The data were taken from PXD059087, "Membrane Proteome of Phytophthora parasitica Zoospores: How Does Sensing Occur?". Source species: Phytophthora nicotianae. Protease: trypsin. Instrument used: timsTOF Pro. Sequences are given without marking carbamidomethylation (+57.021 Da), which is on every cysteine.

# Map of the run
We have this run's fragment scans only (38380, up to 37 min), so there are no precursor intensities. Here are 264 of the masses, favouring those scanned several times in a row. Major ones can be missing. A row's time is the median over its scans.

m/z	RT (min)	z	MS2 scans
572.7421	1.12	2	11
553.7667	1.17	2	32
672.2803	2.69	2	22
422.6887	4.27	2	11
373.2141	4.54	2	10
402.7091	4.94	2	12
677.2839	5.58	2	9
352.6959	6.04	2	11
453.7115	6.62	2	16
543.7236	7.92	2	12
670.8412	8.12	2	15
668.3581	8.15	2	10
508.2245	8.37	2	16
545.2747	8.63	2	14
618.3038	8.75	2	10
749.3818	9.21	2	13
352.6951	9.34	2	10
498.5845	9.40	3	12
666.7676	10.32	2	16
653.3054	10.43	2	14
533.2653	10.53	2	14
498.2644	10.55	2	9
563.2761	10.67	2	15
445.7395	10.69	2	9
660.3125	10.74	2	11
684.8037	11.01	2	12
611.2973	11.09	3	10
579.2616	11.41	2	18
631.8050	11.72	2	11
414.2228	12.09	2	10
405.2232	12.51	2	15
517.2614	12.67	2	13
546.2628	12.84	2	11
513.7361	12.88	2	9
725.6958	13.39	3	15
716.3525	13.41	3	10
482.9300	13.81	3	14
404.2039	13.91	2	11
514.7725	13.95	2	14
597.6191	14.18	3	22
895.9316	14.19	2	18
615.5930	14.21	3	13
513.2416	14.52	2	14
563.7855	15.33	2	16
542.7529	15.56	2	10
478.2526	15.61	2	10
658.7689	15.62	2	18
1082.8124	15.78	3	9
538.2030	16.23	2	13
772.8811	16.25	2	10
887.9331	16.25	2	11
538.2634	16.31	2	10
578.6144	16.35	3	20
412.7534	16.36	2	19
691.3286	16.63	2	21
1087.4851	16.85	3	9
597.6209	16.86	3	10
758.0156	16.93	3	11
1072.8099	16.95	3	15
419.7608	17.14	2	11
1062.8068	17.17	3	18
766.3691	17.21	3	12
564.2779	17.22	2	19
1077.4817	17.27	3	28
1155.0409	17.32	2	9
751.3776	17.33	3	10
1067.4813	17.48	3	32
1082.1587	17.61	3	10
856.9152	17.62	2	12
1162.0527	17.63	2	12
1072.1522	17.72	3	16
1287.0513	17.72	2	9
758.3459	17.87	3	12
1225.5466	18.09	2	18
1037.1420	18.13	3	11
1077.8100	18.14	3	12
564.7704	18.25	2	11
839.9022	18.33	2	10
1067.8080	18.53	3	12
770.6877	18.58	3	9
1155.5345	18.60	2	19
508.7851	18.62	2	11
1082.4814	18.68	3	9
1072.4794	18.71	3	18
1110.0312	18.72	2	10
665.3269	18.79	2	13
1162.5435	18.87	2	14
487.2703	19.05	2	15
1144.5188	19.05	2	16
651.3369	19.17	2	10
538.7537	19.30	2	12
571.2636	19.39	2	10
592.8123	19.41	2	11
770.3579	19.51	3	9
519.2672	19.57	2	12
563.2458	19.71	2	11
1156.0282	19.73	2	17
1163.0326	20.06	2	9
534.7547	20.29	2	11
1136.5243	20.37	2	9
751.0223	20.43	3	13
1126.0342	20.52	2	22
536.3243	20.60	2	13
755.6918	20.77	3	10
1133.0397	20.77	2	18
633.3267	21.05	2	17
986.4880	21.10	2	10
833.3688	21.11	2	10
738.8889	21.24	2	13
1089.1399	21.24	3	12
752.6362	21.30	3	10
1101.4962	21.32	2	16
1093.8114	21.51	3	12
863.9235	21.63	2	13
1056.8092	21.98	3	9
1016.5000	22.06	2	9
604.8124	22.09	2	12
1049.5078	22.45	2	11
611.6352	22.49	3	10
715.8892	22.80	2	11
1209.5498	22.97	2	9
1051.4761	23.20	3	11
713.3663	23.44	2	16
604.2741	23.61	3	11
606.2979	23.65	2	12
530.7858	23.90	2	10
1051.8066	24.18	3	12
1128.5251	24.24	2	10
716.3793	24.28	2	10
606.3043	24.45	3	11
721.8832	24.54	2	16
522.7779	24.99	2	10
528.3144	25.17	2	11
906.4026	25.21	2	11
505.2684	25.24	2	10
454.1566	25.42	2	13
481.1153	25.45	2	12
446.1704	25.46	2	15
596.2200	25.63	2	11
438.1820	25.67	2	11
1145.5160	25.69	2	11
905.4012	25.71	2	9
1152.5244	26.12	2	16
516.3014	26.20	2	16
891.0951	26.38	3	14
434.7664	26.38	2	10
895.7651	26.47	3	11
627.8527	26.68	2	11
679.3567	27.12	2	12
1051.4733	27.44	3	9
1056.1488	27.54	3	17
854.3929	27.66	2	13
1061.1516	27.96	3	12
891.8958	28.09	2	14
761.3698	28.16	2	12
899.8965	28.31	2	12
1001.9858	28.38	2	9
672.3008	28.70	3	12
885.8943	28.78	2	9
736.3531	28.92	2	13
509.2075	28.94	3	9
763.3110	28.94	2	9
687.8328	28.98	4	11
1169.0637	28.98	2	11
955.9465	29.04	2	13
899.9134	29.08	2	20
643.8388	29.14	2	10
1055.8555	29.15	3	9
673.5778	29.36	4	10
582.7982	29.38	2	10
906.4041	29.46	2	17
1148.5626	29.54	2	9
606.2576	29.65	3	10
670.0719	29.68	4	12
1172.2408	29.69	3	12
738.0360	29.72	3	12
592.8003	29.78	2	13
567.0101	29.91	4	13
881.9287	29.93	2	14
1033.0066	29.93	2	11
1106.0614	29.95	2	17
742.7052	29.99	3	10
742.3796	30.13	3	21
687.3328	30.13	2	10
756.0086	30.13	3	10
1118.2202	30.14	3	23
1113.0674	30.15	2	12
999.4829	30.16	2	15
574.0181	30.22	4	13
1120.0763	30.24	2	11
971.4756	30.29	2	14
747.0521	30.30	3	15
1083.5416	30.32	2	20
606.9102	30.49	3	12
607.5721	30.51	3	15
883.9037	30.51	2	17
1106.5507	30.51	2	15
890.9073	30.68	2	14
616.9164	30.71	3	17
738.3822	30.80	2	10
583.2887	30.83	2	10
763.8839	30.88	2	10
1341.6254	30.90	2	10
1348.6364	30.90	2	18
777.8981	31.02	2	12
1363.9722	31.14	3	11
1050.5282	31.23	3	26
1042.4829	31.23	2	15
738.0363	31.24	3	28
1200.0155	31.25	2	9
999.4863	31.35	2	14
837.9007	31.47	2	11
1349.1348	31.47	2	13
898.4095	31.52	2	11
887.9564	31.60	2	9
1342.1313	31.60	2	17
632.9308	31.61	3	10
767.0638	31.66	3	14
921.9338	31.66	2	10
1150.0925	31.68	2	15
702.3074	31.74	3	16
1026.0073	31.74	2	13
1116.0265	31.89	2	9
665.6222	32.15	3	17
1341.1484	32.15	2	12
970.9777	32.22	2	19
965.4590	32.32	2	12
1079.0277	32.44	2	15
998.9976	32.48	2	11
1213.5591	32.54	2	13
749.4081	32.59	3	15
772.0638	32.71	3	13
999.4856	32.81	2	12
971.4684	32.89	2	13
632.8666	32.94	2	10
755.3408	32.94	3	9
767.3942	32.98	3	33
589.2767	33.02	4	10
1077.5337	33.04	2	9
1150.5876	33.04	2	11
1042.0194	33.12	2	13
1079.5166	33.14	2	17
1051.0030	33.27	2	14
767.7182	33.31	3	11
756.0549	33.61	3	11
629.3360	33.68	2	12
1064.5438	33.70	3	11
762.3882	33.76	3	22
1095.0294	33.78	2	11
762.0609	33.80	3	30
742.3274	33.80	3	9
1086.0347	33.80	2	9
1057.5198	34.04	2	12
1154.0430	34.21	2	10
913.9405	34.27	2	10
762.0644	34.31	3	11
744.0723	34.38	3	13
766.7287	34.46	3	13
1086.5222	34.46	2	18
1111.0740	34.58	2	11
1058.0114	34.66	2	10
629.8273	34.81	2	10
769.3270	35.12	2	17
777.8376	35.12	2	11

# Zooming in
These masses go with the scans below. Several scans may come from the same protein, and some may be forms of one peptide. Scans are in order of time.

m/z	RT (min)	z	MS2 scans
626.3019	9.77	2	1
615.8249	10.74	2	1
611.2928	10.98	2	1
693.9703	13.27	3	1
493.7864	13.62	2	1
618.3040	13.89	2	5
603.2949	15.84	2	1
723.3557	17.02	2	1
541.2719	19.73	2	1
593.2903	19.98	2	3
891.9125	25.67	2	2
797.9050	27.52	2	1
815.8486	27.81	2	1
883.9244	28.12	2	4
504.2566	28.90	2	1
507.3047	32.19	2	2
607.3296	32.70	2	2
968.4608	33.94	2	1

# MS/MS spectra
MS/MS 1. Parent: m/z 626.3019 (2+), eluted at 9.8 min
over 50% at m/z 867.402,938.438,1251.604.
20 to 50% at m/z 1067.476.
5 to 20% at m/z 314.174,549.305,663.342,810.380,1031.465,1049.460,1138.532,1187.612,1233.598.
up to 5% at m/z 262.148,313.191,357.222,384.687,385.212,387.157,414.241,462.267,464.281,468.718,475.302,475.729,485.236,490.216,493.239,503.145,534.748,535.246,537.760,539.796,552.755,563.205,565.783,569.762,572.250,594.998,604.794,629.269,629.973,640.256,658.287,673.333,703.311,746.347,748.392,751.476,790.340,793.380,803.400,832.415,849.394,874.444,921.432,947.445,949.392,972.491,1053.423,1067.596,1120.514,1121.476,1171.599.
Fragment matches:
1251.604: parent
867.402: y8
938.438: y9
1067.476: y10
663.342: y6
1049.460: y10-H2O
549.305: y5
810.380: y7
314.174: b3
1138.532: y11
803.400: y8-CH4SO
1120.514: y11-H2O
874.444: y9-CH4SO
569.762: y11++
385.212: b4
462.267: y4
1121.476: y11-NH3
262.148: y2
790.340: b8
537.760: y11-CH4SO++
357.222: y3-H2O
703.311: b7
849.394: y8-H2O
Possible identities:
1. LAEAGM(ox)NSSLSR 99%
Protein: 1,3-beta-glucan synthase (L914_15783, W2MQK8)

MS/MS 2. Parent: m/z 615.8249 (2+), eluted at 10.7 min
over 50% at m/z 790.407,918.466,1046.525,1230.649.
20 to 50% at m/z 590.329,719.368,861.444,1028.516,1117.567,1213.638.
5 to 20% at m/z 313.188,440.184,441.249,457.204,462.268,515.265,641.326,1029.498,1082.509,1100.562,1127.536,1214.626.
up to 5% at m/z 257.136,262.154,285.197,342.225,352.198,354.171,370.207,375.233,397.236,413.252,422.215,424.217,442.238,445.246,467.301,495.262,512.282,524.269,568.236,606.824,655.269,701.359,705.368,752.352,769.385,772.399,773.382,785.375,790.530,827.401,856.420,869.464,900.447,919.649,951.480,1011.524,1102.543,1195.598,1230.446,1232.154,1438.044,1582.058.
Fragment matches:
918.466: y9
1046.525: y10
1230.649: parent
790.407: y7
719.368: y6
1028.516: y10-H2O
861.444: y8
1117.567: y11
590.329: y5
441.249: b5
1029.498: y10-NH3
313.188: b3
641.326: b7
462.268: y4
512.282: b6
370.207: b4
773.382: y7-NH3
424.217: b5-NH3
413.252: a5
769.385: b8
701.359: y6-H2O
856.420: b9
262.154: y2
495.262: b6-NH3
375.233: y3
772.399: y7-H2O
285.197: a3
900.447: y9-H2O
752.352: b8-NH3
445.246: y4-NH3
422.215: y8-H2O++
352.198: b4-H2O
606.824: parent-H2O++
951.480: b10-H2O
Possible identities:
1. LAQGAAEQSLSR 99%
Protein: 1,3-beta-glucan synthase (L914_15783, W2MQK8)

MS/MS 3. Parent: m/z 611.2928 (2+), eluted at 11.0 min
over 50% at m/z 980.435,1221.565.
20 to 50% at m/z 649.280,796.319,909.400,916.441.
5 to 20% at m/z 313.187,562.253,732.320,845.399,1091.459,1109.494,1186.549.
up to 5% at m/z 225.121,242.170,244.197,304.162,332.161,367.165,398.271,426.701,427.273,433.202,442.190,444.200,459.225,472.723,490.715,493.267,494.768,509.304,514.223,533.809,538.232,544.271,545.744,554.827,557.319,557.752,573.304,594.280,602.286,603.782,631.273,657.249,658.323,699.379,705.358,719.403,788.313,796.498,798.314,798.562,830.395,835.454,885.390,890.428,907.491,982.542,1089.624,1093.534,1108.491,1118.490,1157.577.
Fragment matches:
980.435: y8
796.319: y6
909.400: y7
916.441: y8-CH4SO
649.280: y5
1091.459: y9-NH3
732.320: y6-CH4SO
313.187: b3
845.399: y7-CH4SO
562.253: y4
1108.491: y9
545.744: y9-H2O++
573.304: b5
490.715: y8++
631.273: y5-H2O
602.286: parent-H2O++
332.161: internal AIM(ox)
304.162: y2
433.202: y3
225.121: b2-NH3
Possible identities:
1. LQAIM(ox)SEEER 99%
Protein: 1,3-beta-glucan synthase (L914_15783, W2MQK8)

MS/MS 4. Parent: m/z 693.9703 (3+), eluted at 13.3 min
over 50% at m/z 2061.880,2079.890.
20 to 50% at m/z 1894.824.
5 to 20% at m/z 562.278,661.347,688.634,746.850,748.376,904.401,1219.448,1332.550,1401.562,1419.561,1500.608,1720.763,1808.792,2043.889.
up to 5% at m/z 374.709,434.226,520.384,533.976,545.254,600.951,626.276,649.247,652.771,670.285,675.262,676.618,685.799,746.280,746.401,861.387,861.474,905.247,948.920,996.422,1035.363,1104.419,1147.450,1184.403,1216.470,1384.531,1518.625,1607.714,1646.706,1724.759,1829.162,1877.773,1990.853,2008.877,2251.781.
Fragment matches:
1894.824: y16
748.376: y6
1720.763: y14
562.278: y4
1401.562: b13-H2O
1332.550: b12
904.401: y15++
1500.608: b14-H2O
661.347: y5
1219.448: b11
1419.561: b13
1877.773: y16-NH3
1990.853: y17-H2O
2008.877: y17
1518.625: b14
861.474: y7
434.226: y3
1646.706: b15
545.254: y4-NH3
1104.419: b10
996.422: y17-NH3++
Possible identities:
1. ANSSNDERDDDLSVQQMR 99%
Protein: 1,3-beta-glucan synthase (L914_15783, W2MQK8)

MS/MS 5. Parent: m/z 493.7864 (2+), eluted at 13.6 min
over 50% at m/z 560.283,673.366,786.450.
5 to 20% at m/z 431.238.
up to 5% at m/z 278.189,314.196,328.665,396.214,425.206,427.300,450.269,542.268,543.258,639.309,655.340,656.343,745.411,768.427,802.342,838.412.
Fragment matches:
786.450: y6
673.366: y5
560.283: y4
431.238: y3
656.343: y5-NH3
543.258: y4-NH3
542.268: y4-H2O
450.269: y7++
Possible identities:
1. SIIIEQQR 99%
Protein: 1,3-beta-glucan synthase (L914_15783, W2MQK8)

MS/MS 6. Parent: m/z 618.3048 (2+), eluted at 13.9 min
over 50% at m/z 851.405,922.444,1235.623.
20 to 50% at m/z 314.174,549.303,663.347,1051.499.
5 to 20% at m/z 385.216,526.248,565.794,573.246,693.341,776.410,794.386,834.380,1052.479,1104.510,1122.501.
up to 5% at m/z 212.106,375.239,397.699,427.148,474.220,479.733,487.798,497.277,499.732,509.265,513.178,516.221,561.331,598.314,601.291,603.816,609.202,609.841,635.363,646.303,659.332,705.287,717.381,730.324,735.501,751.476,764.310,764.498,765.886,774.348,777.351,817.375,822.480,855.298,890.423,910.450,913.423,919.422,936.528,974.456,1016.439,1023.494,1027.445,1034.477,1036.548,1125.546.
Relative to scan 1, this peptide measures about 15.99 Da lighter. Shared peaks include that scan's b3, y5 and y6. Shifted by that mass: scan 1's b8 to 774.348, y7 to 794.386, y8 to 851.405, y9 to 922.444, y10 to 1051.499.
Fragment matches:
851.405: y8
922.444: y9
663.347: y6
549.303: y5
314.174: b3
1051.499: y10
794.386: y7
1104.510: y11-H2O
834.380: y8-NH3
526.248: y10++
1122.501: y11
777.351: y7-NH3
974.456: b10
774.348: b8
397.699: y7++
375.239: y3
1034.477: y10-NH3
Possible identities:
1. LAEAGMNSSLSR 99%
Protein: 1,3-beta-glucan synthase (L914_15783, W2MQK8)

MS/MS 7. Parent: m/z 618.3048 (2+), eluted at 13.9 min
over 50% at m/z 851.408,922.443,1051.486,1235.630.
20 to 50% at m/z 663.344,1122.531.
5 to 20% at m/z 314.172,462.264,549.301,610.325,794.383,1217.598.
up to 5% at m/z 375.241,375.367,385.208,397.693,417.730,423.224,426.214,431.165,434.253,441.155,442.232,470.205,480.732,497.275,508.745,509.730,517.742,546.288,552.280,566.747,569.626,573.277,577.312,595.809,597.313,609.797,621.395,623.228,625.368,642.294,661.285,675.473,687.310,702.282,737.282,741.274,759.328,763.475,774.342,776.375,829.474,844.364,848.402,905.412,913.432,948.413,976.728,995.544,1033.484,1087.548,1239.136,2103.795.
The same precursor as scan 6 and at about the same time. The peaks in common include that scan's y3, y5, y6, y7, y7++, y8, y9 and y10.
Fragment matches:
851.408: y8
922.443: y9
1051.486: y10
663.344: y6
1122.531: y11
462.264: y4
794.383: y7
549.301: y5
314.172: b3
687.310: b7
573.277: b6
385.208: b4
905.412: y9-NH3
1033.484: y10-H2O
442.232: b5
375.241: y3
844.364: b9-NH3
517.742: y10-NH3++
426.214: y8++
776.375: y7-H2O
609.797: parent-NH3++
397.693: y7++
774.342: b8
Possible identities:
1. LAEAGMNSSLSR 99%
Protein: 1,3-beta-glucan synthase (L914_15783, W2MQK8)

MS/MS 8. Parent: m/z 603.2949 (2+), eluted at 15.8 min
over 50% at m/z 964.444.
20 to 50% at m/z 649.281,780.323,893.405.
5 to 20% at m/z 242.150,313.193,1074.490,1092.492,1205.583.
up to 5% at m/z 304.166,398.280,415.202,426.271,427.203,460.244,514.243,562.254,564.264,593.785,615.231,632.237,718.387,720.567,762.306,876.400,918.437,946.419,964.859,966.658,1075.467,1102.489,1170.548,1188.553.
Against scan 3, the neutral mass is about 16.00 Da lighter. The peaks in common include scan 3's b3, y2, y4 and y5. Shifted by that mass: scan 3's y6 to 780.323, y7 to 893.405, y8 to 964.444, y9 to 1092.492.
Fragment matches:
964.444: y8
780.323: y6
893.405: y7
649.281: y5
1092.492: y9
1074.490: y9-H2O
1205.583: parent
242.150: b2
313.193: b3
1075.467: y9-NH3
562.254: y4
762.306: y6-H2O
398.280: a4
946.419: y8-H2O
426.271: b4
304.166: y2
Possible identities:
1. LQAIMSEEER 99%
Protein: 1,3-beta-glucan synthase (L914_15783, W2MQK8)

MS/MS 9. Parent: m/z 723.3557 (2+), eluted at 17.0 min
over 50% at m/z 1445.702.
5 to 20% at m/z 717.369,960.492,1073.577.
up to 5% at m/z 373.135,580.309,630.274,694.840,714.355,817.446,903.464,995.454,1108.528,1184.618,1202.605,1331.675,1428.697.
Fragment matches:
1445.702: parent
960.492: y8
1073.577: y9
717.369: y5
903.464: y7
580.309: y4
714.355: parent-H2O++
373.135: b4
1184.618: y10-H2O
1202.605: y10
1331.675: y11
1108.528: b11
995.454: b10
630.274: b7
694.840: y12++
Possible identities:
1. GGEELGSVHEIYR 99%
Protein: 1,3-beta-glucan synthase (L914_15783, W2MQK8)

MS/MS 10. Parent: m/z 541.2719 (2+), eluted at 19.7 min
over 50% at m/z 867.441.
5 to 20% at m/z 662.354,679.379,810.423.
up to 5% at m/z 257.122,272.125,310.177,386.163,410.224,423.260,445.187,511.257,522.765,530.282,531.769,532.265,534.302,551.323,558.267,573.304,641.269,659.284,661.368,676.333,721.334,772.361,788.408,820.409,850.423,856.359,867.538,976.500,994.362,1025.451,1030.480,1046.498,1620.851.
Fragment matches:
867.441: y7
679.379: y5
662.354: y5-NH3
810.423: y6
445.187: internal GMQQ
551.323: y4
310.177: y2
850.423: y7-NH3
532.265: parent-H2O++
659.284: b6
423.260: y3
772.361: b7
272.125: b3
641.269: b6-H2O
Possible identities:
1. DVGMQQIYK 99%
Protein: 1,3-beta-glucan synthase (L914_15783, W2MQK8)

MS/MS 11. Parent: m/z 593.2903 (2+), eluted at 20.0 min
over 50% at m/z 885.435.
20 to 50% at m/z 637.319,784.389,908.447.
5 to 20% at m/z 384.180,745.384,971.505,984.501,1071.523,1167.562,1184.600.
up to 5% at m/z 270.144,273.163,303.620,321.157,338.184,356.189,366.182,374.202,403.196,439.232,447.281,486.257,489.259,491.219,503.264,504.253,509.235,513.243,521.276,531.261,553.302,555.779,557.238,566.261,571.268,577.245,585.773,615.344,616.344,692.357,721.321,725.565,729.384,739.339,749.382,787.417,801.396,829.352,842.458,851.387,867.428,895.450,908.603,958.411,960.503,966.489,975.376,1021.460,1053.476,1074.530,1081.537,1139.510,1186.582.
Fragment matches:
885.435: y7
784.389: y6
637.319: y5
984.501: y8
1071.523: y9
384.180: y6-NH3++
531.261: b6-H2O
867.428: y7-H2O
966.489: y8-H2O
555.779: y10-H2O++
1021.460: b10-H2O
Possible identities:
1. GGSVTFPEYTK 99%
Protein: 1,3-beta-glucan synthase (L914_15783, W2MQK8)

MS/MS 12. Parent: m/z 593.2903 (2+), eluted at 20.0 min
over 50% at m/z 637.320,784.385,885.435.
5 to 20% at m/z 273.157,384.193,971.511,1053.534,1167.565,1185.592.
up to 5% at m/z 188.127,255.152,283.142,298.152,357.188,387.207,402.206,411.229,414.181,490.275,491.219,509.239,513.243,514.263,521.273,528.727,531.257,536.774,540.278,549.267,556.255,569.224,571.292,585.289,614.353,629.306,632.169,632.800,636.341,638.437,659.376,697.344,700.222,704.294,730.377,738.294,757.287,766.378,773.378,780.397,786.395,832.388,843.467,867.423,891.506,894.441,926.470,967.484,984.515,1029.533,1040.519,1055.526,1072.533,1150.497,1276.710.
Same precursor as scan 11 and at about the same time. Recurring here: scan 11's y5, y6, y7 and y8.
Fragment matches:
885.435: y7
637.320: y5
784.385: y6
384.193: b5-H2O
1053.534: y9-H2O
402.206: b5
984.515: y8
531.257: b6-H2O
766.378: y6-H2O
521.273: a6
867.423: y7-H2O
411.229: y3
549.267: b6
283.142: b4-H2O
967.484: y8-NH3
Possible identities:
1. GGSVTFPEYTK 99%
Protein: 1,3-beta-glucan synthase (L914_15783, W2MQK8)

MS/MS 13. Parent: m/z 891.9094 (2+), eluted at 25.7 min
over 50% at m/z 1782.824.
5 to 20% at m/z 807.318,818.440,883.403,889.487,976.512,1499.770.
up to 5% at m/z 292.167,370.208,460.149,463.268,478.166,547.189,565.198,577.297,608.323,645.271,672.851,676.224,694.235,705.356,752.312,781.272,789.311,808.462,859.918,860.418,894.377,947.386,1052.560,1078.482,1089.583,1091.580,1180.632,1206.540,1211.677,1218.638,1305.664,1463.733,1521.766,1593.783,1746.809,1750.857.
Fragment matches:
1782.824: parent
976.512: y9
889.487: y8
883.403: parent-NH3++
818.440: y7
807.318: b7
705.356: y6
1089.583: y10
1305.664: y12
460.149: b4-H2O
676.224: b6-H2O
478.166: b4
547.189: b5-H2O
694.235: b6
1218.638: y11
1521.766: y14
789.311: b7-H2O
577.297: y5
947.386: b9-H2O
859.918: parent-CH4SO++
1078.482: b10
1206.540: b11
565.198: b5
Possible identities:
1. NM(ox)SESELSALQDSSIR 99%
Protein: 1,3-beta-glucan synthase (L914_15783, W2MQK8)

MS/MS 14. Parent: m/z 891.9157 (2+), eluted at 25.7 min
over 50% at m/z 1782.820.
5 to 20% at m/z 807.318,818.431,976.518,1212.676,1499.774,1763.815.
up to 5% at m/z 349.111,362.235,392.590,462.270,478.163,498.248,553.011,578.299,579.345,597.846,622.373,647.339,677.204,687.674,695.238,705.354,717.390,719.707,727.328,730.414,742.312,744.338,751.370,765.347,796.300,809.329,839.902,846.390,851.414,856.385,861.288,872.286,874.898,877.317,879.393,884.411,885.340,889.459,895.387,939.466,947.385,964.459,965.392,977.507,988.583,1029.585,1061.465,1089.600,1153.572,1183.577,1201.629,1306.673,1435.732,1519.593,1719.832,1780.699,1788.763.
The same precursor as scan 13 and at about the same time. Shared peaks include that scan's b4, b7, y6, y7, y9 and y10.
Fragment matches:
1782.820: parent
976.518: y9
818.431: y7
807.318: b7
705.354: y6
478.163: b4
889.459: y8
1201.629: y11-NH3
349.111: b3
1089.600: y10
462.270: y4
877.317: b8-NH3
965.392: b9
947.385: b9-H2O
1061.465: b10-NH3
677.204: b6-NH3
Possible identities:
1. NM(ox)SESELSALQDSSIR 99%
Protein: 1,3-beta-glucan synthase (L914_15783, W2MQK8)

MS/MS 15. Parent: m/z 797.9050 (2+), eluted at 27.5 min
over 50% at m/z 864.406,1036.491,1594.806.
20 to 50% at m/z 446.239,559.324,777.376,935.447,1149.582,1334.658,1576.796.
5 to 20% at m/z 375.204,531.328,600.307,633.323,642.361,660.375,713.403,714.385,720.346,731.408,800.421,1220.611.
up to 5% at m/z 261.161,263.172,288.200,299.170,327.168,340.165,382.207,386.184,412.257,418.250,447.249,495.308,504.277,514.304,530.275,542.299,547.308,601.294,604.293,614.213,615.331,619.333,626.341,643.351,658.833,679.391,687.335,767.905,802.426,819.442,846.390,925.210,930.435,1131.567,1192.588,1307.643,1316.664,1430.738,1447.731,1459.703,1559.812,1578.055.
Fragment matches:
1036.491: y10
1594.806: parent
864.406: y8
935.447: y9
777.376: y7
1334.658: y13
446.239: b4
1149.582: y11
559.324: b5
713.403: b7-H2O
660.375: b6
531.328: a5
375.204: b3
800.421: b8-H2O
642.361: b6-H2O
731.408: b7
1220.611: y12
720.346: y6
633.323: y5
714.385: b7-NH3
504.277: y4
542.299: b5-NH3
288.200: y2
658.833: y13-H2O++
1447.731: y14
1192.588: b12
299.170: internal INA
846.390: y8-H2O
643.351: b6-NH3
1131.567: y11-H2O
261.161: b2
412.257: internal INAL
1316.664: y13-H2O
Possible identities:
1. FINALTASGSETDIR 99%
Protein: 1,3-beta-glucan synthase (L914_15783, W2MQK8)

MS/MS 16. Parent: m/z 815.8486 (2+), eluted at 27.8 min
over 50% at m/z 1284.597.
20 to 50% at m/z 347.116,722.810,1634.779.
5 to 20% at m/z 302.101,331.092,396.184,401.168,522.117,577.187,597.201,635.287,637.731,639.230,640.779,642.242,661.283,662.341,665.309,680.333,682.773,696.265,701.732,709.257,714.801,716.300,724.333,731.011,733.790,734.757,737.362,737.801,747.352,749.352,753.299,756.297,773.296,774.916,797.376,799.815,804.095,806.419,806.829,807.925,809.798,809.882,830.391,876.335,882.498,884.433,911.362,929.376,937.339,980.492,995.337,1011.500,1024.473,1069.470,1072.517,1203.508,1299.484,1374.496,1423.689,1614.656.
Fragment matches:
1284.597: y11
347.116: b2
722.810: y12++
884.433: y7
737.362: y6
1072.517: y9
401.168: internal PDST
876.335: b7-H2O
Possible identities:
1. WCPDSTFAEAYQR 90%
Protein: EGF-like domain-containing protein (AM588_10000758, A0A0W8CLE3)

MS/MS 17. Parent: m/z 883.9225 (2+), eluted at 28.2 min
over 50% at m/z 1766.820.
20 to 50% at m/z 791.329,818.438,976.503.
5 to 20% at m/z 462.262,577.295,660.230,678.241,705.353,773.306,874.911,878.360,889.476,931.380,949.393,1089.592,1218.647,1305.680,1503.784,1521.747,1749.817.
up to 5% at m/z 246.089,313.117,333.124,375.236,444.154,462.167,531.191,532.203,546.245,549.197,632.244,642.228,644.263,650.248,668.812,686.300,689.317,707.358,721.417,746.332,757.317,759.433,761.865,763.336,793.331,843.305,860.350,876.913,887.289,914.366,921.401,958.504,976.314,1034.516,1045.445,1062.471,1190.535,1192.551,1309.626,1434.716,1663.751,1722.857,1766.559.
Compared with scan 13, this peptide measures about 15.97 Da lighter. Recurring here: that scan's y6, y7, y8, y9, y10, y11, y12 and y14. Shifted by that mass: scan 13's b7 to 791.329.
Fragment matches:
1766.820: parent
976.503: y9
818.438: y7
791.329: b7
1521.747: y14
705.353: y6
889.476: y8
678.241: b6
1089.592: y10
878.360: b8
874.911: parent-H2O++
660.230: b6-H2O
577.295: y5
1218.647: y11
931.380: b9-H2O
949.393: b9
1305.680: y12
462.262: y4
773.306: b7-H2O
1062.471: b10
860.350: b8-H2O
763.336: a7
549.197: b5
1045.445: b10-NH3
531.191: b5-H2O
444.154: b4-H2O
462.167: b4
246.089: b2
375.236: y3
333.124: b3
1190.535: b11
921.401: a9
1434.716: y13
958.504: y9-H2O
650.248: a6
Possible identities:
1. NMSESELSALQDSSIR 99%
Protein: 1,3-beta-glucan synthase (L914_15783, W2MQK8)

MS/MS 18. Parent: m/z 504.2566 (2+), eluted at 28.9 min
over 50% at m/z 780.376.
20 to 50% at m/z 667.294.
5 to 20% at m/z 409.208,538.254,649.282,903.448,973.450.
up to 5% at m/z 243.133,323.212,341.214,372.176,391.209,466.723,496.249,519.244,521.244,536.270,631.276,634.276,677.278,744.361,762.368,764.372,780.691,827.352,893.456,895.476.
Fragment matches:
780.376: y6
667.294: y5
649.282: y5-H2O
538.254: y4
409.208: y3
762.368: y6-H2O
893.456: y7
341.214: b3
519.244: internal LEEF
243.133: internal LE
372.176: internal LEE
323.212: b3-H2O
Possible identities:
1. NLLEEFDK 99%
Protein: 1,3-beta-glucan synthase (L914_15783, W2MQK8)

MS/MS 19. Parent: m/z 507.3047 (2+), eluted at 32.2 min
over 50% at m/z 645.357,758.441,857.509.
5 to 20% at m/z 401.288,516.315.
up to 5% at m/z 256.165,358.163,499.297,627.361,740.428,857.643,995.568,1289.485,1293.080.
Fragment matches:
758.441: y6
645.357: y5
857.509: y7
516.315: y4
401.288: y3
740.428: y6-H2O
256.165: b3
358.163: internal IED
Possible identities:
1. GVVIEDILR 99%
Protein: 1,3-beta-glucan synthase (L914_15783, W2MQK8)

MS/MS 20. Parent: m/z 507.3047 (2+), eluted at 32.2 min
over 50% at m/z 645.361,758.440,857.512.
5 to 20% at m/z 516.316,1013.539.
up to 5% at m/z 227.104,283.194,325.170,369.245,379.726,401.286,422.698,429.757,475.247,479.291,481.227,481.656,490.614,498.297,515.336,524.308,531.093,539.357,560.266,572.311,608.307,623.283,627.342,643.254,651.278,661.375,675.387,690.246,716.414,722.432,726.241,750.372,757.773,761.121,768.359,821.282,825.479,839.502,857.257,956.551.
The same precursor as scan 19 and at about the same time. Shared peaks include that scan's y3, y4, y5, y6 and y7.
Fragment matches:
758.440: y6
645.361: y5
857.512: y7
516.316: y4
627.342: y5-H2O
839.502: b8
498.297: b5
401.286: y3
379.726: y6++
369.245: b4
Possible identities:
1. GVVIEDILR 99%
Protein: 1,3-beta-glucan synthase (L914_15783, W2MQK8)

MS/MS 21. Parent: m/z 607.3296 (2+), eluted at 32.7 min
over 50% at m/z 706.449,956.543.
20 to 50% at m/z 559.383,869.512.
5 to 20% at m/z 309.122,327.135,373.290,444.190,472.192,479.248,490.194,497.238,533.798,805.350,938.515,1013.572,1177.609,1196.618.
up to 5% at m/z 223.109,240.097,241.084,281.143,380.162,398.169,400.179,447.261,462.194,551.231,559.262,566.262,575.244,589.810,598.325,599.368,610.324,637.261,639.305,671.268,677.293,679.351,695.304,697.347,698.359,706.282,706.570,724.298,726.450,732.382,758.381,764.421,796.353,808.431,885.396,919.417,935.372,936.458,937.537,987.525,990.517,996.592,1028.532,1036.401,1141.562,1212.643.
Fragment matches:
706.449: y6
956.543: y8
869.512: y7
559.383: y5
490.194: b4-H2O
533.798: y9-H2O++
327.135: b3-H2O
497.238: internal YFSV
637.261: b5-H2O
936.458: b8-H2O
724.298: b6-H2O
240.097: b2-H2O
598.325: parent-H2O++
398.169: internal SYF
380.162: internal SYF-H2O
447.261: internal FSVL
241.084: b2-NH3
Possible identities:
1. EQSYFSVLIK 90%
Protein: 1,3-beta-glucan synthase (L914_15783, W2MQK8)

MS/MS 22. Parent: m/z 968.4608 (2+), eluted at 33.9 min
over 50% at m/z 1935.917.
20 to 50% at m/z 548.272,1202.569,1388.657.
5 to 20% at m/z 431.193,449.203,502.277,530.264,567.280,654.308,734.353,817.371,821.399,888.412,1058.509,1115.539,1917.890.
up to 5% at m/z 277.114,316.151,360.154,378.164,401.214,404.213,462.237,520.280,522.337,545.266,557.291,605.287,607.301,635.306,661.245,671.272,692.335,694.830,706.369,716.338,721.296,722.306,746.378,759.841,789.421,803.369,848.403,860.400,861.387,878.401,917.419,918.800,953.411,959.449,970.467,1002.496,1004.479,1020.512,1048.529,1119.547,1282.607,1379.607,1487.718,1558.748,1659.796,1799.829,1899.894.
Fragment matches:
1935.917: parent
1388.657: y13
1202.569: y12
548.272: b5
1115.539: y11
734.353: b6
817.371: y7
530.264: b5-H2O
1058.509: y10
654.308: y6
431.193: b4-H2O
821.399: b7
888.412: y8
449.203: b4
567.280: y5
1659.796: y16
1119.547: b11
860.400: b8-H2O
716.338: b6-H2O
520.280: a5
878.401: b8
1487.718: y14
803.369: b7-H2O
1282.607: b12
694.830: y13++
1048.529: b10
917.419: b9-H2O
959.449: parent-H2O++
404.213: y4
1020.512: a10
378.164: b3
1558.748: y15
277.114: b2
360.154: b3-H2O
Possible identities:
1. EFTAVWSGGLAYSYGEAK 99%
Protein: EGF-like domain-containing protein (AM588_10000758, A0A0W8CLE3)

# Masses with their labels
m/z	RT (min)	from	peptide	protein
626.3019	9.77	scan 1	LAEAGM(ox)NSSLSR	1,3-beta-glucan synthase (W2MQK8)
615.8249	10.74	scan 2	LAQGAAEQSLSR	1,3-beta-glucan synthase (W2MQK8)
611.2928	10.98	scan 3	LQAIM(ox)SEEER	1,3-beta-glucan synthase (W2MQK8)
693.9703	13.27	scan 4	ANSSNDERDDDLSVQQMR	1,3-beta-glucan synthase (W2MQK8)
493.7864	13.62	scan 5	SIIIEQQR	1,3-beta-glucan synthase (W2MQK8)
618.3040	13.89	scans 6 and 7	LAEAGMNSSLSR	1,3-beta-glucan synthase (W2MQK8)
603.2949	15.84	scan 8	LQAIMSEEER	1,3-beta-glucan synthase (W2MQK8)
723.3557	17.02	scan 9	GGEELGSVHEIYR	1,3-beta-glucan synthase (W2MQK8)
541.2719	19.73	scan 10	DVGMQQIYK	1,3-beta-glucan synthase (W2MQK8)
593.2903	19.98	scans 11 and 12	GGSVTFPEYTK	1,3-beta-glucan synthase (W2MQK8)
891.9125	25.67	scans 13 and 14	NM(ox)SESELSALQDSSIR	1,3-beta-glucan synthase (W2MQK8)
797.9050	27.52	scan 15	FINALTASGSETDIR	1,3-beta-glucan synthase (W2MQK8)
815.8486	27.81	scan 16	WCPDSTFAEAYQR	EGF-like domain-containing protein (A0A0W8CLE3)
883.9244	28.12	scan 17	NMSESELSALQDSSIR	1,3-beta-glucan synthase (W2MQK8)
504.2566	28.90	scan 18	NLLEEFDK	1,3-beta-glucan synthase (W2MQK8)
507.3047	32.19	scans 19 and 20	GVVIEDILR	1,3-beta-glucan synthase (W2MQK8)
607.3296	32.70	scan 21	EQSYFSVLIK	1,3-beta-glucan synthase (W2MQK8)
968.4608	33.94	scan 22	EFTAVWSGGLAYSYGEAK	EGF-like domain-containing protein (A0A0W8CLE3)

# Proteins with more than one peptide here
- Scans 1, 2, 3, 4, 5, 6, 7, 8, 9, 10, 11, 12, 13, 14, 15, 17, 18, 19, 20 and 21: 13 peptides of 1,3-beta-glucan synthase (L914_15783, W2MQK8). These scans cover residues 1854-1876, 1924-1931, 2024-2034, 2040-2048, 2053-2064, 2477-2526, 2549-2574 and 2588-2599 of its 2647 residues.
- Scans 16 and 22: 2 peptides of EGF-like domain-containing protein (AM588_10000758, A0A0W8CLE3). These scans cover residues 589-601 and 645-662 of its 903 residues.